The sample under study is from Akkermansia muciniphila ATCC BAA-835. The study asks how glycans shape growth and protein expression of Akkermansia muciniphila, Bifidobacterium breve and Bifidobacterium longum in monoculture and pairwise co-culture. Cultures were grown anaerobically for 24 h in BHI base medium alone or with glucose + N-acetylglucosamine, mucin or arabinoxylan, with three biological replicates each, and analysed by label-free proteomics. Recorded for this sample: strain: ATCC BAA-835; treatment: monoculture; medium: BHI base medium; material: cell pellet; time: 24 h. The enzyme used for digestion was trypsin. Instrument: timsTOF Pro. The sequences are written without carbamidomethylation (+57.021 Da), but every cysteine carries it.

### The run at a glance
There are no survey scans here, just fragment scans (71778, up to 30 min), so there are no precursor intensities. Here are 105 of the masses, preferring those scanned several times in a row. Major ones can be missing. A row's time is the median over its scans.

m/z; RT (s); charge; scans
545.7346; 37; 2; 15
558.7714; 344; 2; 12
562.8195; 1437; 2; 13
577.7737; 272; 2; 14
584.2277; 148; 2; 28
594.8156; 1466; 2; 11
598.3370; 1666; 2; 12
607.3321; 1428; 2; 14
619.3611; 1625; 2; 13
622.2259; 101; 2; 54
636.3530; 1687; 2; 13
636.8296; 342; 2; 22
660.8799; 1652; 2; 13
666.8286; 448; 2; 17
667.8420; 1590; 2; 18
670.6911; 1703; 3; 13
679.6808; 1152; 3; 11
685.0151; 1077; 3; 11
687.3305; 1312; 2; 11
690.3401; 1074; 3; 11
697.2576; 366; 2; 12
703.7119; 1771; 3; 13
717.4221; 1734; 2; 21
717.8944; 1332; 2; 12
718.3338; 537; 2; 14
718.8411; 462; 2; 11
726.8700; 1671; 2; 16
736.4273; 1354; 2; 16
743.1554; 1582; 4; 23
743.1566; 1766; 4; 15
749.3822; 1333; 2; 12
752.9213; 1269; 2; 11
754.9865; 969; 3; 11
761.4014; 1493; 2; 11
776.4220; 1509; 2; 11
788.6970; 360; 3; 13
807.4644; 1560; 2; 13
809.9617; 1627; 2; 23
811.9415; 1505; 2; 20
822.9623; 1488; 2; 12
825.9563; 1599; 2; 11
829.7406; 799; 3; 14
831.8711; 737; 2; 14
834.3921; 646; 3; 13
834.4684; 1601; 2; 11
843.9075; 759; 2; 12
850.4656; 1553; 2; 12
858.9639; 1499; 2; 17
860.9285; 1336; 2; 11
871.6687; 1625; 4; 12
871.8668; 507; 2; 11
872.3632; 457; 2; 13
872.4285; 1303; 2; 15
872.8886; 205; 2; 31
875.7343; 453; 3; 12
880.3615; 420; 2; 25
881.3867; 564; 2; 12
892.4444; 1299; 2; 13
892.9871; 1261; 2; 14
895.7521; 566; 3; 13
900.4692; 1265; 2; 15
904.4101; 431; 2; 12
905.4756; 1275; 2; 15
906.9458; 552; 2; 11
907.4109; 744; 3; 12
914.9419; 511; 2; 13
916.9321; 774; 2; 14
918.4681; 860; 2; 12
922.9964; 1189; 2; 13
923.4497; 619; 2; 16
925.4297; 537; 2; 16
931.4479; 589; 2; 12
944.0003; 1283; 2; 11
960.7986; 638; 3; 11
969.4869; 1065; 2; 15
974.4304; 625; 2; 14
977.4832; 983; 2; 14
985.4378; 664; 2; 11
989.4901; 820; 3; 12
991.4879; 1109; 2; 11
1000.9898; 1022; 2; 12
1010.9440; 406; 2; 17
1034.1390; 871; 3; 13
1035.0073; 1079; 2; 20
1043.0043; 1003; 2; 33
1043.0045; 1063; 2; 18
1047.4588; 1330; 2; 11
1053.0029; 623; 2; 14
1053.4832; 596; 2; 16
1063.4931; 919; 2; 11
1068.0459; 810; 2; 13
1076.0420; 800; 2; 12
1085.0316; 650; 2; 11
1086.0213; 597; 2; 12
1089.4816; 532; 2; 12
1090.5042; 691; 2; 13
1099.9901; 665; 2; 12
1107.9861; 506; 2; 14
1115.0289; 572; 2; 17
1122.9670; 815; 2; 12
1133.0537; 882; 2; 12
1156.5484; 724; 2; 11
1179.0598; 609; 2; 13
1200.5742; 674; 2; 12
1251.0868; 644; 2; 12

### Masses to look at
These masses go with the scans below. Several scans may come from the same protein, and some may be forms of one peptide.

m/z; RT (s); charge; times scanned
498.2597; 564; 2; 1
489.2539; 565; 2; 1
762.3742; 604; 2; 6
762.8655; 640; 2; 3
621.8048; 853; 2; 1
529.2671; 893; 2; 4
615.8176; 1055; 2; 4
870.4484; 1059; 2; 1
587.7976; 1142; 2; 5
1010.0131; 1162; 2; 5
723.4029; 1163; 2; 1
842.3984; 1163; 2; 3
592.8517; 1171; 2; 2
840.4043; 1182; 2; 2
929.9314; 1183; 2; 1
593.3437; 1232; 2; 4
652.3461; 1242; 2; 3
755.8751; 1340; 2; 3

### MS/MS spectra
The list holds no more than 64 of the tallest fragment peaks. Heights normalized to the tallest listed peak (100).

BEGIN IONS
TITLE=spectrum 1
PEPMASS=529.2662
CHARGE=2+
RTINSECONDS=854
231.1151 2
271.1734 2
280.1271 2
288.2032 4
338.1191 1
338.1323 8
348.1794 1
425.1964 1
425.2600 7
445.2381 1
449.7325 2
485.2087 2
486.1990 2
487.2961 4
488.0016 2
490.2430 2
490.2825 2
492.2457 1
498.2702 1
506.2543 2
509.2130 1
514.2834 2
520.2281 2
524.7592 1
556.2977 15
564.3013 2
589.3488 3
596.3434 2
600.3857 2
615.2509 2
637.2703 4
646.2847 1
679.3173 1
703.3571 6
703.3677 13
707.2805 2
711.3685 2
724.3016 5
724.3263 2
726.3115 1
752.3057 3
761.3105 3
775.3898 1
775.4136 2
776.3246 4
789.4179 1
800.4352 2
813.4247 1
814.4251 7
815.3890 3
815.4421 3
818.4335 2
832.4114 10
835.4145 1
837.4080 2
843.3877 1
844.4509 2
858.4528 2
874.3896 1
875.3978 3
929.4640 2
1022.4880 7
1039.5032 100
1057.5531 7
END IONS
Possible identities:
1. QPEFMHLR: very high, 99%
From: Tetratricopeptide TPR_2 repeat protein (Amuc_0025, B2UL83)
Ions assigned: y4 = 556.30 | y5 = 703.37 | y6 = 832.41 | b3-NH3 = 338.13 | y3 = 425.26 | y2 = 288.20 | y6-NH3 = 815.39 | y7 = 929.46 | y2-NH3 = 271.17

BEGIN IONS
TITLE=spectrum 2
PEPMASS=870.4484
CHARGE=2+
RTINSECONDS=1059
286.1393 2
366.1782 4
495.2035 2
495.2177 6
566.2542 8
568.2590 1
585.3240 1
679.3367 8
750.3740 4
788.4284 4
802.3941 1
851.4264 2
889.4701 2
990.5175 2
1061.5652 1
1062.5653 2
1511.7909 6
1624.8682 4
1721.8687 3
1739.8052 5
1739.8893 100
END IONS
Possible identities:
1. DLHEAIATTPTSWAVK: very high, 99%
From: Tetratricopeptide TPR_2 repeat protein (Amuc_0025, B2UL83)
Ions assigned: precursor = 1739.89 | b5 = 566.25 | b6 = 679.34 | b4 = 495.22 | y14 = 1511.79 | b7 = 750.37 | b3 = 366.18 | y7 = 788.43 | y15 = 1624.87 | b8 = 851.43 | y8 = 889.47 | y9 = 990.52 | internal-PTS = 286.14 | y10 = 1061.57

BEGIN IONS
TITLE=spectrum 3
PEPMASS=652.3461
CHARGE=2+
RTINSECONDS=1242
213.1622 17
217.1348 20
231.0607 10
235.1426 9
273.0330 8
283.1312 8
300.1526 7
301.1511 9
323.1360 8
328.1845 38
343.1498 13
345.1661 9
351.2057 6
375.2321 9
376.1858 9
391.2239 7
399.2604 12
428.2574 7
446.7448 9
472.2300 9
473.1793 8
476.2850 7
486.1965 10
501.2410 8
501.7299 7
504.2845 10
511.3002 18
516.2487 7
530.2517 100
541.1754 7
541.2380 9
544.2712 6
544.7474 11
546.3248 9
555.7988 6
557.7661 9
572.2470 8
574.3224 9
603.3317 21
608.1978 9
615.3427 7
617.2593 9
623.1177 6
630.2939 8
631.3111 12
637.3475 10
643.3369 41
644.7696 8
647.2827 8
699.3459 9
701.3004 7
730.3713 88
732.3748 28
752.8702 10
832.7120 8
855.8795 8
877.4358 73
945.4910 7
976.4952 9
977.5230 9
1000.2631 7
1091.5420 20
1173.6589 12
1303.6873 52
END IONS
Possible identities:
1. VIDVFSIPERE: very high, 99%
From: Transcriptional regulator, LysR family (Amuc_0910, B2UQK7)
Ions assigned: y4 = 530.25 | y6 = 730.37 | y7 = 877.44 | precursor = 1303.69 | y5 = 643.34 | b3 = 328.18 | y9 = 1091.54 | b2 = 213.16 | b5 = 574.32 | y8 = 976.50 | a5 = 546.32

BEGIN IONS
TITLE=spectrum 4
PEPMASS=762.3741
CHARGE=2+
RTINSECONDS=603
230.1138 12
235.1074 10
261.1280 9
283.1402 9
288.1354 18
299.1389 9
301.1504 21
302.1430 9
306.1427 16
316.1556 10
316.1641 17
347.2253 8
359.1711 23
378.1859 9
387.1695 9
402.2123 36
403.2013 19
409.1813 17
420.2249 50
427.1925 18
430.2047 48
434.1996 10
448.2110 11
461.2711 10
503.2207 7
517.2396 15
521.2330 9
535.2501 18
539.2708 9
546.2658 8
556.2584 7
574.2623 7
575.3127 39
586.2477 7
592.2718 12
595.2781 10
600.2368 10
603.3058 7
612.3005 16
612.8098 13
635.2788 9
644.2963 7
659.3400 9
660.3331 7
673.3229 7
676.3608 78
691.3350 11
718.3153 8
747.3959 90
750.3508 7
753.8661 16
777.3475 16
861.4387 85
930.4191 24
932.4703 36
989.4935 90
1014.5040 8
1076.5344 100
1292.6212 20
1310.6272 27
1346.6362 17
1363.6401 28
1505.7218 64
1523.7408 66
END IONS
Possible identities:
1. AAASFSGANATNNTVK: very high, 99%
From: Tetratricopeptide TPR_2 repeat protein (Amuc_0025, B2UL83)
Ions assigned: y11 = 1076.53 | y7 = 747.40 | y10 = 989.49 | y8 = 861.44 | y6 = 676.36 | precursor = 1523.74 | a5 = 420.22 | b5-H2O = 430.20 | y5 = 575.31 | y9 = 932.47 | y14-H2O = 1363.64 | y13 = 1310.63 | b4 = 301.15 | y13-H2O = 1292.62 | b6 = 535.25 | internal-ASF-H2O = 288.14 | y12++ = 612.30 | b9 = 777.35 | precursor-NH3++ = 753.87 | internal-ASF = 306.14 | b6-H2O = 517.24 | b7 = 592.27 | internal-AAS = 230.11 | y14++ = 691.34 | b5 = 448.21 | internal-SF = 235.11 | y4 = 461.27 | b4-H2O = 283.14 | y6-NH3 = 659.34 | y3 = 347.23 | y12-H2O++ = 603.31 | b7-H2O = 574.26

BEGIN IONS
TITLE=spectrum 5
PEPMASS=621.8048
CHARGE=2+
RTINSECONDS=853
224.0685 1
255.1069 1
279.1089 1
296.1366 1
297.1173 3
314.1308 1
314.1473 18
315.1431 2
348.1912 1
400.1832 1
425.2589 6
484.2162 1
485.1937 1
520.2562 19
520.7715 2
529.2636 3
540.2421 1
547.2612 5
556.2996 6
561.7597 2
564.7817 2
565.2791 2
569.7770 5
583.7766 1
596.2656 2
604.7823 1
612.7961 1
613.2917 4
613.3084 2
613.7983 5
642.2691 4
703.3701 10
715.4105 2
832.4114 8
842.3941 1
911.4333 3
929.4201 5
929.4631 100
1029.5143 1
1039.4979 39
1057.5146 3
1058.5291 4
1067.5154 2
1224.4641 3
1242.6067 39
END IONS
Compared with scan 1, this peptide measures about 185.08 Da heavier. The peaks in common include that scan's y3, y4, y5, y6 and y7.
Possible identities:
1. NAQPEFMHLR: very high, 99%
From: Tetratricopeptide TPR_2 repeat protein (Amuc_0025, B2UL83)
Ions assigned: y7 = 929.46 | y8-H2O = 1039.50 | precursor = 1242.61 | y8-H2O++ = 520.26 | b3 = 314.15 | y5 = 703.37 | y6 = 832.41 | y3 = 425.26 | y4 = 556.30 | precursor-NH3++ M+1 = 613.80 | internal-PEFMH = 642.27 | precursor-NH3++ = 613.29 | y8++ = 529.26 | b3-NH3 = 297.12 | y8 = 1057.51 | y9++ M+1 = 565.28 | y9++ = 564.78 | b5 = 540.24 | b3-H2O = 296.14 | precursor-H2O++ = 612.80

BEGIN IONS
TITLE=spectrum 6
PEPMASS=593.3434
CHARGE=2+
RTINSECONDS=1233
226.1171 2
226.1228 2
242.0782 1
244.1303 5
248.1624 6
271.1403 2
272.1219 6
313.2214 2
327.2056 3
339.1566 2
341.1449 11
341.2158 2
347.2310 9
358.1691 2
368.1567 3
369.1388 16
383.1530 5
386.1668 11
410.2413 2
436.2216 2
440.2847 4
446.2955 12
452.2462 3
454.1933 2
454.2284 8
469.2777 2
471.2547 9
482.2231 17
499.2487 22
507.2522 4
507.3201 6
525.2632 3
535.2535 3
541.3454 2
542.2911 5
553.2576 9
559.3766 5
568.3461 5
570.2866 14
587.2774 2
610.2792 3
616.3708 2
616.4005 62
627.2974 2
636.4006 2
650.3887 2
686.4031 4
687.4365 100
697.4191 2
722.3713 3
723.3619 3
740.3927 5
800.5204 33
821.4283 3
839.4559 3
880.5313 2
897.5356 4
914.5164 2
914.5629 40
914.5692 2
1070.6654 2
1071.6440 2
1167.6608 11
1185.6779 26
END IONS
Possible identities:
1. NGVDLAGLVVTK: very high, 99%
From: Tetratricopeptide TPR_2 repeat protein (Amuc_0025, B2UL83) (or a close relative)
Ions assigned: y7 = 687.44 | y6 = 616.40 | y8 = 800.52 | precursor = 1185.68 | b5 = 499.25 | b5-NH3 = 482.22 | b4-NH3 = 369.14 | b6 = 570.29 | y4 = 446.30 | b4 = 386.17 | y3 = 347.23 | a5 = 471.25 | b6-NH3 = 553.26 | internal-GVD = 272.12 | y2 = 248.16 | y5 = 559.38 | b8 = 740.39 | a6 = 542.29 | y9-H2O = 897.54 | b4-H2O = 368.16 | b9 = 839.46 | b8-H2O = 722.37 | b7-NH3 = 610.28 | b8-NH3 = 723.36 | internal-AGLV = 341.22 | b3 = 271.14 | b7 = 627.30 | a4 = 358.17 | y11 = 1071.64

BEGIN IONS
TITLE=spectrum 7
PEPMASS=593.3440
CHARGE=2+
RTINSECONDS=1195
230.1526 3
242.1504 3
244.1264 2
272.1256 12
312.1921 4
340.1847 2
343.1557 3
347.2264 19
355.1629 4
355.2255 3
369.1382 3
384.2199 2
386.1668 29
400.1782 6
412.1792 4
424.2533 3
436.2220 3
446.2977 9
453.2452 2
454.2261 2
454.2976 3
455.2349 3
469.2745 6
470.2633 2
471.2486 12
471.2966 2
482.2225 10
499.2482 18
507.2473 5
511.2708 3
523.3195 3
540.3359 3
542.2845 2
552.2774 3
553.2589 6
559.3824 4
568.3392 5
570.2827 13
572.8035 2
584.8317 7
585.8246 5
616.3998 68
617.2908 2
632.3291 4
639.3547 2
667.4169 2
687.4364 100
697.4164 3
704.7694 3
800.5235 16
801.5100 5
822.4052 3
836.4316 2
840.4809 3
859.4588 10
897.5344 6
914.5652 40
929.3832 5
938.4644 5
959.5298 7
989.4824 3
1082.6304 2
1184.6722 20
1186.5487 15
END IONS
Same precursor as scan 6. The peaks in common include scan 6's b5, b6, y3, y4, y5, y6, y7 and y8.
Possible identities:
1. NGVDLAGLVVTK: very high, 99%
From: Tetratricopeptide TPR_2 repeat protein (Amuc_0025, B2UL83) (or a close relative)
Ions assigned: y7 = 687.44 | y6 = 616.40 | b4 = 386.17 | y3 = 347.23 | b5 = 499.25 | y8 = 800.52 | b6 = 570.28 | b5-NH3 = 482.22 | y4 = 446.30 | precursor-NH3++ = 584.83 | b6-NH3 = 553.26 | y9-H2O = 897.53 | y5 = 559.38 | b4-NH3 = 369.14 | b6-H2O = 552.28 | y2-H2O = 230.15 | internal-LAG = 242.15

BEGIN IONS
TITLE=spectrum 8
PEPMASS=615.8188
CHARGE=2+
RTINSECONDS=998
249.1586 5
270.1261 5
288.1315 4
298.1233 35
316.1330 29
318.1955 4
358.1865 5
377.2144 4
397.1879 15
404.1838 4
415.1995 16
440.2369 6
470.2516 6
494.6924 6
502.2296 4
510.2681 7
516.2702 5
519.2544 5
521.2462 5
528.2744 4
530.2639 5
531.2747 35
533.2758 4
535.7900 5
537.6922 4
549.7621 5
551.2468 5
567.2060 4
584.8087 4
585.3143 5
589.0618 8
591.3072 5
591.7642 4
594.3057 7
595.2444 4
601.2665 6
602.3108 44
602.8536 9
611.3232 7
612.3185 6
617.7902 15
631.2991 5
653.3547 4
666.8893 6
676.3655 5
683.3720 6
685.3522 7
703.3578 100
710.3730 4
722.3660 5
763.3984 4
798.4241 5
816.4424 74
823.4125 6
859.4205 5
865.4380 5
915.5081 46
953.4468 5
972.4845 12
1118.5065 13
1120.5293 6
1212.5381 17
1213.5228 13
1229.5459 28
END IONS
Possible identities:
1. EWVITAPEGTK: very high, 99%
From: Tetratricopeptide TPR_2 repeat protein (Amuc_0025, B2UL83)
Ions assigned: y7 = 703.36 | y8 = 816.44 | y9 = 915.51 | y6 = 602.31 | y5 = 531.27 | b3 = 415.20 | b3-H2O = 397.19 | b4-H2O = 510.27 | y7-H2O = 685.35 | y8-H2O = 798.42 | b4 = 528.27 | a2 = 288.13

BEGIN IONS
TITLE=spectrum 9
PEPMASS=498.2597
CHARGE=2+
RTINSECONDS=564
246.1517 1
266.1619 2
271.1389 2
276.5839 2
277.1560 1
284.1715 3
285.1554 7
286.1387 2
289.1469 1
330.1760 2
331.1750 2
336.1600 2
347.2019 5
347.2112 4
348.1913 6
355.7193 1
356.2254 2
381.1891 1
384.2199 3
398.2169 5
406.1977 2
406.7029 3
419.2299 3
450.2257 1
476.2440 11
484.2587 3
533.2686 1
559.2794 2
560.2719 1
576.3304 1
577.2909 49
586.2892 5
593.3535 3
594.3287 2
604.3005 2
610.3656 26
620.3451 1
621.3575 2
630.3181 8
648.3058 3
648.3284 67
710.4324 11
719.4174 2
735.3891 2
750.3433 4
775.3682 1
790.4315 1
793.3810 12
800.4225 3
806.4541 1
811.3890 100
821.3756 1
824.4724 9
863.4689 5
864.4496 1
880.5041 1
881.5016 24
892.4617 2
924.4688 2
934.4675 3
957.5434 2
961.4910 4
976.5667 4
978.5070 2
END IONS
Possible identities:
1. AIYATETAR: very high, 99%
From: Tetratricopeptide TPR_2 repeat protein (Amuc_0025, B2UL83)
Ions assigned: y7 = 811.39 | y6 = 648.33 | y5 = 577.29 | y7-H2O = 793.38 | y4 = 476.24 | y6-H2O = 630.32 | b3 = 348.19 | y3 = 347.20 | b4 = 419.23 | y8 = 924.47 | y7++ = 406.20 | y5-H2O = 559.28 | b3-H2O = 330.18 | y5-NH3 = 560.27 | y2 = 246.15 | y5++ = 289.15

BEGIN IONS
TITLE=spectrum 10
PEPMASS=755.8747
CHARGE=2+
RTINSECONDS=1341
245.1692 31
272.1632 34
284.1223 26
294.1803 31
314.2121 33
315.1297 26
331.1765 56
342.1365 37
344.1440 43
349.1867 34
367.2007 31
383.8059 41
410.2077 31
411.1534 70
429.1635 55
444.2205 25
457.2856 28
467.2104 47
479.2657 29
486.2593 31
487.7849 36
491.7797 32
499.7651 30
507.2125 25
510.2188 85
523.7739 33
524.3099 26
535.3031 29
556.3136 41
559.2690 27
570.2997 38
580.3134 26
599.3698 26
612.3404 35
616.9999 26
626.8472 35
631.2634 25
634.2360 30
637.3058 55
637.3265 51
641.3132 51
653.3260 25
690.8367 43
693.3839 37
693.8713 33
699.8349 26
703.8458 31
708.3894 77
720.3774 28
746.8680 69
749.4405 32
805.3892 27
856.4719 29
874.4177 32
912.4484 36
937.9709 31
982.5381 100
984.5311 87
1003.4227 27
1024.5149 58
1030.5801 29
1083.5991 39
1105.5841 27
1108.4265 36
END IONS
Possible identities:
1. LASESLCLLDDFK: high, 90%
From: Transcriptional regulator, LysR family (Amuc_0910, B2UQK7)
Ions assigned: precursor-H2O++ = 746.87 | y5 = 637.33 | b3 = 272.16 | b8 = 874.42 | y2 = 294.18 | y4-NH3 = 507.21

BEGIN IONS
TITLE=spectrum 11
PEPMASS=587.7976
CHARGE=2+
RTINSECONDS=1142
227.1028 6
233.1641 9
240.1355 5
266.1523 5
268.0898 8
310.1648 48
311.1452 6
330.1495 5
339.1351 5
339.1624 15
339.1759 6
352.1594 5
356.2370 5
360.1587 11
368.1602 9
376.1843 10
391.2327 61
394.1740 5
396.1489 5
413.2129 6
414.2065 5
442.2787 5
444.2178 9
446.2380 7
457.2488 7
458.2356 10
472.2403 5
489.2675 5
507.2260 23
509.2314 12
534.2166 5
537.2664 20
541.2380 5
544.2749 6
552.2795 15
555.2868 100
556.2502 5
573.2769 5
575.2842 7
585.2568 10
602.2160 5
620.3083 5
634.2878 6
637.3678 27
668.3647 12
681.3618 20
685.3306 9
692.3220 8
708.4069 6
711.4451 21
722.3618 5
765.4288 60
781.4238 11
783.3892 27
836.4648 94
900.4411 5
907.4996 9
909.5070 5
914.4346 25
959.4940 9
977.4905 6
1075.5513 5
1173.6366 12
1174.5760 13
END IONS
Possible identities:
1. FLMDIPPADR: very high, 99%
From: Tetratricopeptide TPR_2 repeat protein (Amuc_0025, B2UL83)
Ions assigned: y5 = 555.29 | y7 = 783.39 | y8 = 914.43 | b4 = 507.23 | y6 = 668.36 | internal-LMD = 360.16 | y4 = 458.24 | a2 = 233.16 | b5 = 620.31

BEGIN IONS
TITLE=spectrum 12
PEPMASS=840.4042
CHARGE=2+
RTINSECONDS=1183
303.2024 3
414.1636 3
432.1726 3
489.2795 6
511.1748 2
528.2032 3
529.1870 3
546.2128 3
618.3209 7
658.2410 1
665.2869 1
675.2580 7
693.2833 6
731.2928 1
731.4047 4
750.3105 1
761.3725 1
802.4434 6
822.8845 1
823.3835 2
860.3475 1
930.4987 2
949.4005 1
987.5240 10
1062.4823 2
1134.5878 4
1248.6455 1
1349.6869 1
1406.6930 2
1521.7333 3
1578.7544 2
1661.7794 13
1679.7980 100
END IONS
Possible identities:
1. TGDGTNFGQALEWGVK: very high, 99%
From: Tetratricopeptide TPR_2 repeat protein (Amuc_0025, B2UL83)
Ions assigned: precursor = 1679.80 | y9 = 987.52 | y5 = 618.32 | y4 = 489.28 | b7 = 693.28 | y7 = 802.44 | y10 = 1134.59 | y6 = 731.40 | b6 = 546.21 | b6-NH3 = 529.19 | y3 = 303.20 | y14 = 1521.73 | b6-H2O = 528.20 | b5 = 432.17 | b5-H2O = 414.16 | y13 = 1406.69 | y15 = 1578.75 | y8 = 930.50 | b11 = 1062.48 | b10 = 949.40 | a7 = 665.29 | y14++ = 761.37 | y11 = 1248.65 | y12 = 1349.69 | b9-H2O = 860.35 | b8 = 750.31

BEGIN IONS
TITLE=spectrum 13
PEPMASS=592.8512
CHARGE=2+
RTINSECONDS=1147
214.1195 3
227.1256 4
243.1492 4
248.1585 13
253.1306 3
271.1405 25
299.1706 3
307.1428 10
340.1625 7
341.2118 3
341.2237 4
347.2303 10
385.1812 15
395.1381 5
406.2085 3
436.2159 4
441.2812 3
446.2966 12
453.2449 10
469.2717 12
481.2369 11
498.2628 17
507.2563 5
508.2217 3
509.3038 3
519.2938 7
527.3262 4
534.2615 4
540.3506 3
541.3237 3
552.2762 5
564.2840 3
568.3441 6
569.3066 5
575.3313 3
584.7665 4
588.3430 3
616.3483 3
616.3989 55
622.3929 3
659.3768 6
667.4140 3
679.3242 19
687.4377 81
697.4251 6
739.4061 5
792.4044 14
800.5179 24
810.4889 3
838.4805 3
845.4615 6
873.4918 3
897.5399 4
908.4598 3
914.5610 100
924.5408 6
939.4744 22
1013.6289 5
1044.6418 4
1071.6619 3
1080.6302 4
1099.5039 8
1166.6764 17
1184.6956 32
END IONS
Possible identities:
1. NGVNLAGLVVTK: very high, 99%
From: Tetratricopeptide TPR_2 repeat protein (Amuc_0025, B2UL83)
Ions assigned: y9 = 914.56 | y7 = 687.44 | y6 = 616.40 | precursor = 1184.70 | b3 = 271.14 | y8 = 800.52 | b5 = 498.26 | b4 = 385.18 | y2 = 248.16 | y4 = 446.30 | b5-NH3 = 481.24 | y3 = 347.23 | b6-NH3 = 552.28 | b6 = 569.31 | b8 = 739.41 | y10 = 1013.63 | y11-NH3++ = 527.33 | a3 = 243.15 | y9-NH3 = 897.54 | b3-H2O = 253.13 | internal-NLA = 299.17 | internal-VN = 214.12 | b9 = 838.48

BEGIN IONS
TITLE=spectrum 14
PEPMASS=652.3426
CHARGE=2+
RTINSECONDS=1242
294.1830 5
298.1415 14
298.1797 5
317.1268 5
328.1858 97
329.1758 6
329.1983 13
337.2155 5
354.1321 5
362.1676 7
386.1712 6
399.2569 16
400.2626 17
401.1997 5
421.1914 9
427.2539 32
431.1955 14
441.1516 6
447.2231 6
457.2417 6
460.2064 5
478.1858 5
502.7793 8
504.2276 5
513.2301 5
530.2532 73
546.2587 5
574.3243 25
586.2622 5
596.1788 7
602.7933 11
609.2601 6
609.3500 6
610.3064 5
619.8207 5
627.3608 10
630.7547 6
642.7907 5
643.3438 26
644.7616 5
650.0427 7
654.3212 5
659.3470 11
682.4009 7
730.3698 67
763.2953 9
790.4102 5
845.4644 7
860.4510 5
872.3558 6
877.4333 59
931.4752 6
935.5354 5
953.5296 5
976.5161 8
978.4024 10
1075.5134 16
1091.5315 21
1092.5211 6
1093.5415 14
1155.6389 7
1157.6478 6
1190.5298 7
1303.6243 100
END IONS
The same precursor as scan 3 and at about the same time. The peaks in common include scan 3's b3, b5, y4, y5, y6, y7, y8 and y9.
Possible identities:
1. VIDVFSIPERE: high, 90%
From: Transcriptional regulator, LysR family (Amuc_0910, B2UQK7)
Ions assigned: b3 = 328.19 | y4 = 530.25 | y6 = 730.37 | y7 = 877.43 | b4 = 427.25 | y5 = 643.34 | b5 = 574.32 | y9 = 1091.53 | a4 = 399.26 | y8 = 976.52 | internal-DVF = 362.17 | y4-NH3 = 513.23

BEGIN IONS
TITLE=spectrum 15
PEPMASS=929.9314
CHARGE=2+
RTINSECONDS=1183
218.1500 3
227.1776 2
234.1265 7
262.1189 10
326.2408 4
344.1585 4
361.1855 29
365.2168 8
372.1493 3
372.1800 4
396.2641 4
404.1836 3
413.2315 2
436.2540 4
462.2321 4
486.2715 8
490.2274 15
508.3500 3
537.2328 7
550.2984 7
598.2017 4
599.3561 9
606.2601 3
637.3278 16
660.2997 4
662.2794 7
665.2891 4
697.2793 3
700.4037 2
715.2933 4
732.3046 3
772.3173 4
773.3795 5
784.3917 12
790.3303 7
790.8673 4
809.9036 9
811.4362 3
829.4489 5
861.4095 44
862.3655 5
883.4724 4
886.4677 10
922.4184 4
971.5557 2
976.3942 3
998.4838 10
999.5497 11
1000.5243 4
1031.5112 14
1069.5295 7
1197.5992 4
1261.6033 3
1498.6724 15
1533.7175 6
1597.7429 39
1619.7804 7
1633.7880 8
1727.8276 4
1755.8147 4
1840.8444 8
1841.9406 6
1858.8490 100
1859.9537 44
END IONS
Possible identities:
1. NFVEN(deam)GQADVFSNAFAK: high, 95%
From: Tetratricopeptide TPR_2 repeat protein (Amuc_0025, B2UL83)
Ions assigned: precursor = 1858.85 | y15 = 1597.74 | b3 = 361.19 | y6 = 637.33 | b4 = 490.23 | y14 = 1498.67 | y7 = 784.39 | y9 = 998.48 | b2 = 262.12 | y3 = 365.22 | a2 = 234.13 | b6 = 662.28 | y5 = 550.30 | y10 = 1069.53 | b7 = 790.33 | y8 = 883.47 | y15-NH3++ = 790.87 | y4 = 436.25 | b7-H2O = 772.32 | y11 = 1197.60 | a4 = 462.23 | b3-NH3 = 344.16 | b9 = 976.39 | y2 = 218.15 | internal-N(deam)GQA = 372.15

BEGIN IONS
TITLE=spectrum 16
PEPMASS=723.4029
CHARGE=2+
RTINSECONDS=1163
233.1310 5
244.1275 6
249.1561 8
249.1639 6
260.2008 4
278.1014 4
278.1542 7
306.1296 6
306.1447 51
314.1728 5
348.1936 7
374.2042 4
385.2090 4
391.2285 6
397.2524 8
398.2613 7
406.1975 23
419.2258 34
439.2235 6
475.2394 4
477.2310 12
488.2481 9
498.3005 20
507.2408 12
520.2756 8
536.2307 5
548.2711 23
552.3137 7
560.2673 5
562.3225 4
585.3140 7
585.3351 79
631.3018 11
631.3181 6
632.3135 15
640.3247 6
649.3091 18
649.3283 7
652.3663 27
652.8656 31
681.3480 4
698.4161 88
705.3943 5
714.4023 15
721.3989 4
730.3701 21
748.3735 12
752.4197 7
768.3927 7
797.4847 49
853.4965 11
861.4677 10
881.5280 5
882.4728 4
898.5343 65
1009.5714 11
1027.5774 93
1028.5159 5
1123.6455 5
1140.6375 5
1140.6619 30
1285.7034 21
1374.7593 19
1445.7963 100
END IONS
Possible identities:
1. AAYLETVLSTHLK: very high, 99%
From: Tetratricopeptide TPR_2 repeat protein (Amuc_0025, B2UL83)
Ions assigned: precursor = 1445.80 | y9 = 1027.58 | y6 = 698.42 | y5 = 585.34 | y8 = 898.53 | b3 = 306.14 | y7 = 797.48 | b4 = 419.23 | y11++ M+1 = 652.87 | y10 = 1140.66 | y11++ = 652.37 | internal-YLE = 406.20 | b5 = 548.27 | b7-H2O = 730.37 | y11-H2O = 1285.70 | y4 = 498.30 | y12 = 1374.76 | precursor-H2O++ = 714.40 | internal-YLET = 507.24 | b7 = 748.37 | internal-AYLE = 477.23 | b6-H2O = 631.30 | y9-H2O = 1009.57 | b8 = 861.47 | y3 = 397.25 | a5 = 520.28 | internal-AYL = 348.19 | a3 = 278.15 | b6 = 649.33 | y10-NH3 = 1123.65 | y10-NH3++ = 562.32 | y2 = 260.20

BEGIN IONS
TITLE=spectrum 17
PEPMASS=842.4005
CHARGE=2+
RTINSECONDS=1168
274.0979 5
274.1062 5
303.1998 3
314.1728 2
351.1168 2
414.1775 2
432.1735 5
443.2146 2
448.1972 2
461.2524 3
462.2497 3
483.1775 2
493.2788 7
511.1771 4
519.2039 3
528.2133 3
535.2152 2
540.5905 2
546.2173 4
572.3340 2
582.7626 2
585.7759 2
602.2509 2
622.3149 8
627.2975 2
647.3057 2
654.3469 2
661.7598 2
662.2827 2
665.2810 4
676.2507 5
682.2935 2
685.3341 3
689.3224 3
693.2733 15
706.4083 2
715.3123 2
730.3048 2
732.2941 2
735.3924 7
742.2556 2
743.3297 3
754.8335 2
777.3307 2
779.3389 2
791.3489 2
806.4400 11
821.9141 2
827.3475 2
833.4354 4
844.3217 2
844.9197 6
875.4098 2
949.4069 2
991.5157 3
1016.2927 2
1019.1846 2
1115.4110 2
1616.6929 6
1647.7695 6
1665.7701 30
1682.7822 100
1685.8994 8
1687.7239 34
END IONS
Against scan 12, the neutral mass is about 3.99 Da heavier. The peaks in common include scan 12's b5, b6, b7, b10 and y3. Shifted by that mass: scan 12's y4 to 493.28, y5 to 622.31, y6 to 735.39, y7 to 806.44, y9 to 991.52.
Possible identities:
1. TGDGTNFGQALEW(kyn)GVK: high, 90%
From: Tetratricopeptide TPR_2 repeat protein (Amuc_0025, B2UL83)
Ions assigned: b7 = 693.27 | y7 = 806.44 | y5 = 622.31 | y6 = 735.39 | y4 = 493.28 | b3 = 274.11 | b7-NH3 = 676.25 | b5 = 432.17 | b6 = 546.22 | b6-H2O = 528.21 | y3 = 303.20 | y9 = 991.52 | internal-ALE = 314.17 | b8-H2O = 732.29 | b10 = 949.41

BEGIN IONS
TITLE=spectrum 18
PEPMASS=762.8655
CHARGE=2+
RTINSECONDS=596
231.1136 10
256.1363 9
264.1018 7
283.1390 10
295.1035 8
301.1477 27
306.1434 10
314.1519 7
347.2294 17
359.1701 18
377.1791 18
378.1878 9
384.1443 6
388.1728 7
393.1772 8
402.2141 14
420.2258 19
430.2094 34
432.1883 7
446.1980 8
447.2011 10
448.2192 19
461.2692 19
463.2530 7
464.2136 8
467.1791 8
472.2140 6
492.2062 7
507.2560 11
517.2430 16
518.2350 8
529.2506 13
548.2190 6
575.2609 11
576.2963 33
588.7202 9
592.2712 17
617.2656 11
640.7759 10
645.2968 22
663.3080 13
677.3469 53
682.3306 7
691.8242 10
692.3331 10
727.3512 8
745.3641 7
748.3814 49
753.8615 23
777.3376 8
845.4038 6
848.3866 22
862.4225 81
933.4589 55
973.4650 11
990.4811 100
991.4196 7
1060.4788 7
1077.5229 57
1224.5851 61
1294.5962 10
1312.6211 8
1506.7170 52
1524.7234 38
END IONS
Compared with scan 4, the neutral mass is about 0.98 Da heavier. Recurring here: scan 4's b4, b5, b7, b9, y3 and y4. Shifted by that mass: that scan's y5 to 576.30, y6 to 677.35, y7 to 748.38, y8 to 862.42, y9 to 933.46.
Possible identities:
1. AAASFSGANATN(deam)NTVK: high, 85%
2. AAASFSGANATNN(deam)TVK: very low, 10%
Too few site-determining ions to place the modification firmly.
From: Tetratricopeptide TPR_2 repeat protein (Amuc_0025, B2UL83)
Ions assigned (top candidate): y10 = 990.48 | y8 = 862.42 | y12 = 1224.59 | y11 = 1077.52 | y9 = 933.46 | y6 = 677.35 | y7 = 748.38 | precursor = 1524.72 | b5-H2O = 430.21 | y5 = 576.30 | b4 = 301.15 | precursor-H2O++ = 753.86 | b8-H2O = 645.30 | b10 = 848.39 | a5 = 420.23 | y4 = 461.27 | b5 = 448.22 | internal-AASF = 377.18 | y3 = 347.23 | b7 = 592.27 | b6-H2O = 517.24 | b8 = 663.31 | y10-NH3 = 973.47 | y13-NH3 = 1294.60 | y14++ = 691.82 | b4-H2O = 283.14 | internal-ASF = 306.14 | internal-ASFS = 393.18 | y15++ = 727.35 | b9 = 777.34 | y11-NH3 = 1060.48 | y8-NH3 = 845.40

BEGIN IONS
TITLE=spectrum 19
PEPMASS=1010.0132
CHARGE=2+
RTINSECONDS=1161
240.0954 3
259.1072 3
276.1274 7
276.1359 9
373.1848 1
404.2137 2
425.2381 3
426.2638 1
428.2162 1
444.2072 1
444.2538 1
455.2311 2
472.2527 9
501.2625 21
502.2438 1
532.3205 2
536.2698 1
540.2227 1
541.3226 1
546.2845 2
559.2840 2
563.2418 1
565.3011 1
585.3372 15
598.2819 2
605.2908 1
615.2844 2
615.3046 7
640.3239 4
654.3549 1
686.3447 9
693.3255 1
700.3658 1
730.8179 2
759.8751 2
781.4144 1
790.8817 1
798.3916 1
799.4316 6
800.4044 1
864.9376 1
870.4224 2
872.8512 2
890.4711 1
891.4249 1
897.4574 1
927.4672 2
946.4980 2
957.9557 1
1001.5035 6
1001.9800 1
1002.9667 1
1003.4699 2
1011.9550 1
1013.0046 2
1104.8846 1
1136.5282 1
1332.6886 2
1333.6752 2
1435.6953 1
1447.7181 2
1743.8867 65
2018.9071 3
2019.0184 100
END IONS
Possible identities:
1. FQPVLDSQSAFLANPQEK: very high, 99%
From: Tetratricopeptide TPR_2 repeat protein (Amuc_0025, B2UL83)
Ions assigned: precursor = 2019.02 | b16 = 1743.89 | y4 = 501.26 | b5 = 585.34 | b4 = 472.25 | b2 = 276.14 | y6 = 686.34 | y5 = 615.30 | y7 = 799.43 | precursor-NH3++ = 1001.50 | internal-PVLDSQ = 640.32 | b2-NH3 = 259.11 | internal-PVLD = 425.24 | y17-H2O++ = 927.47 | y3 = 404.21 | y5-NH3 = 598.28 | y8 = 946.50 | b4-NH3 = 455.23 | b12 = 1333.68 | b6 = 700.37 | y7-H2O = 781.41 | internal-LDSQ = 444.21 | b3 = 373.18 | b8-H2O = 897.46

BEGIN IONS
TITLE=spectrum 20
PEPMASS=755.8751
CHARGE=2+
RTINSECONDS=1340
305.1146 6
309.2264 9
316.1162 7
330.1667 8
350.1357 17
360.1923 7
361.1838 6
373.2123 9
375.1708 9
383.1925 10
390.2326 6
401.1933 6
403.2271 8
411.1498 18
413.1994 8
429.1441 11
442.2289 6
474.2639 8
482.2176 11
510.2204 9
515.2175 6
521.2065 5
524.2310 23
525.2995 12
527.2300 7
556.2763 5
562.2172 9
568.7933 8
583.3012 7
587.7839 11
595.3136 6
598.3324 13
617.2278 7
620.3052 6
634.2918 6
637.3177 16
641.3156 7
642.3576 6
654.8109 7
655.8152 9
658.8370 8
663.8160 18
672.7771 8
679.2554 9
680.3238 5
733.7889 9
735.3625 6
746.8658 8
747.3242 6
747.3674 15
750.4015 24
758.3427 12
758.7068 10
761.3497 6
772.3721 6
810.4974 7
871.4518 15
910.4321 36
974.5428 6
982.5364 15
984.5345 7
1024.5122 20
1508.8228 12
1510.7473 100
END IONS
Possible identities:
1. LASESLCLLDDFK: very high, 99%
From: Transcriptional regulator, LysR family (Amuc_0910, B2UQK7)
Ions assigned: precursor = 1510.75 | y7 = 910.43 | y6 = 750.40 | y4 = 524.23 | y11++ = 663.82 | y5 = 637.32 | precursor-NH3++ = 747.37 | b4-H2O = 383.19 | precursor-H2O++ = 746.87 | internal-ESL = 330.17 | y11-H2O++ = 654.81 | b6-H2O = 583.30 | y10++ = 620.31 | b7 = 761.35

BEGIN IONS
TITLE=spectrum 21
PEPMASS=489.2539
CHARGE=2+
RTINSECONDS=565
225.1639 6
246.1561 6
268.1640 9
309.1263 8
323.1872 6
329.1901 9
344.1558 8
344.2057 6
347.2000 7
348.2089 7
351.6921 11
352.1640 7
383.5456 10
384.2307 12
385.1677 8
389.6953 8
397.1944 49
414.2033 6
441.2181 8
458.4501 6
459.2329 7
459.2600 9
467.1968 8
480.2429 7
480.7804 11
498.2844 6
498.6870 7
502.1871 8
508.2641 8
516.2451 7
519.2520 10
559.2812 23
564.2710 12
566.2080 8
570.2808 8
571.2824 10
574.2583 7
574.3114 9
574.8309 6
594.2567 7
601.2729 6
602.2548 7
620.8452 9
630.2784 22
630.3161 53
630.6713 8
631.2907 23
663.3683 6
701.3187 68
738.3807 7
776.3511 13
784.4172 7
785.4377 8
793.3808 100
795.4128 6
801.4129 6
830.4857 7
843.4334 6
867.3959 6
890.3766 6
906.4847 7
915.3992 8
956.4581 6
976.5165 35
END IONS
Possible identities:
1. AIYAT(-h2o)ETAR: low, 40%
2. AIYATET(-h2o)AR: very low, 35%
3. AIYATE(-h2o)TAR: very low, 15%
Too few site-determining ions to place the modification firmly.
From: Tetratricopeptide TPR_2 repeat protein (Amuc_0025, B2UL83)
Ions assigned (top candidate): y7 = 793.38 | y6 = 630.32 | y7++ = 397.19 | y5 = 559.28 | y7-NH3 = 776.35 | y3-H2O = 329.19 | internal-AT(-h2o)ET = 385.17 | y3 = 347.20 | precursor-H2O++ = 480.24 | y2 = 246.16

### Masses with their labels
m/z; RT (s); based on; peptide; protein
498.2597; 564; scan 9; AIYATETAR; Tetratricopeptide TPR_2 repeat protein (B2UL83)
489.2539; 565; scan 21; AIYAT(-h2o)ETAR (site uncertain); Tetratricopeptide TPR_2 repeat protein (B2UL83)
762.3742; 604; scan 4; AAASFSGANATNNTVK; Tetratricopeptide TPR_2 repeat protein (B2UL83)
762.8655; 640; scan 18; AAASFSGANATN(deam)NTVK (site uncertain); Tetratricopeptide TPR_2 repeat protein (B2UL83)
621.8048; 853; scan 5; NAQPEFMHLR; Tetratricopeptide TPR_2 repeat protein (B2UL83)
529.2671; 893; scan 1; QPEFMHLR; Tetratricopeptide TPR_2 repeat protein (B2UL83)
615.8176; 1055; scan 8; EWVITAPEGTK; Tetratricopeptide TPR_2 repeat protein (B2UL83)
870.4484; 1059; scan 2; DLHEAIATTPTSWAVK; Tetratricopeptide TPR_2 repeat protein (B2UL83)
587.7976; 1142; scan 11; FLMDIPPADR; Tetratricopeptide TPR_2 repeat protein (B2UL83)
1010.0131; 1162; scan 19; FQPVLDSQSAFLANPQEK; Tetratricopeptide TPR_2 repeat protein (B2UL83)
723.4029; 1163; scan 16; AAYLETVLSTHLK; Tetratricopeptide TPR_2 repeat protein (B2UL83)
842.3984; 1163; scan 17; TGDGTNFGQALEW(kyn)GVK; Tetratricopeptide TPR_2 repeat protein (B2UL83)
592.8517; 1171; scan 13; NGVNLAGLVVTK; Tetratricopeptide TPR_2 repeat protein (B2UL83)
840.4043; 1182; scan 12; TGDGTNFGQALEWGVK; Tetratricopeptide TPR_2 repeat protein (B2UL83)
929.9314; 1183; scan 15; NFVEN(deam)GQADVFSNAFAK; Tetratricopeptide TPR_2 repeat protein (B2UL83)
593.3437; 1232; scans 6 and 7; NGVDLAGLVVTK; Tetratricopeptide TPR_2 repeat protein (B2UL83) (or a close relative)
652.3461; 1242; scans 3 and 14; VIDVFSIPERE; Transcriptional regulator, LysR family (B2UQK7)
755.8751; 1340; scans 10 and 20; LASESLCLLDDFK; Transcriptional regulator, LysR family (B2UQK7)

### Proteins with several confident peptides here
- Scans 1, 2, 4, 5, 6, 7, 8, 9, 11, 12, 13, 15, 16, 17, 18, 19 and 21: 13 peptides of Tetratricopeptide TPR_2 repeat protein (Amuc_0025, B2UL83). These scans cover residues 484-493, 499-578, 605-613, 624-639, 696-707, 741-751 and 761-770 of its 777 residues. 1 of the peptides could also come from a close relative.
- Scans 3, 10, 14 and 20: 2 peptides of Transcriptional regulator, LysR family (Amuc_0910, B2UQK7). These scans cover residues 77-89 and 295-305 of its 305 residues.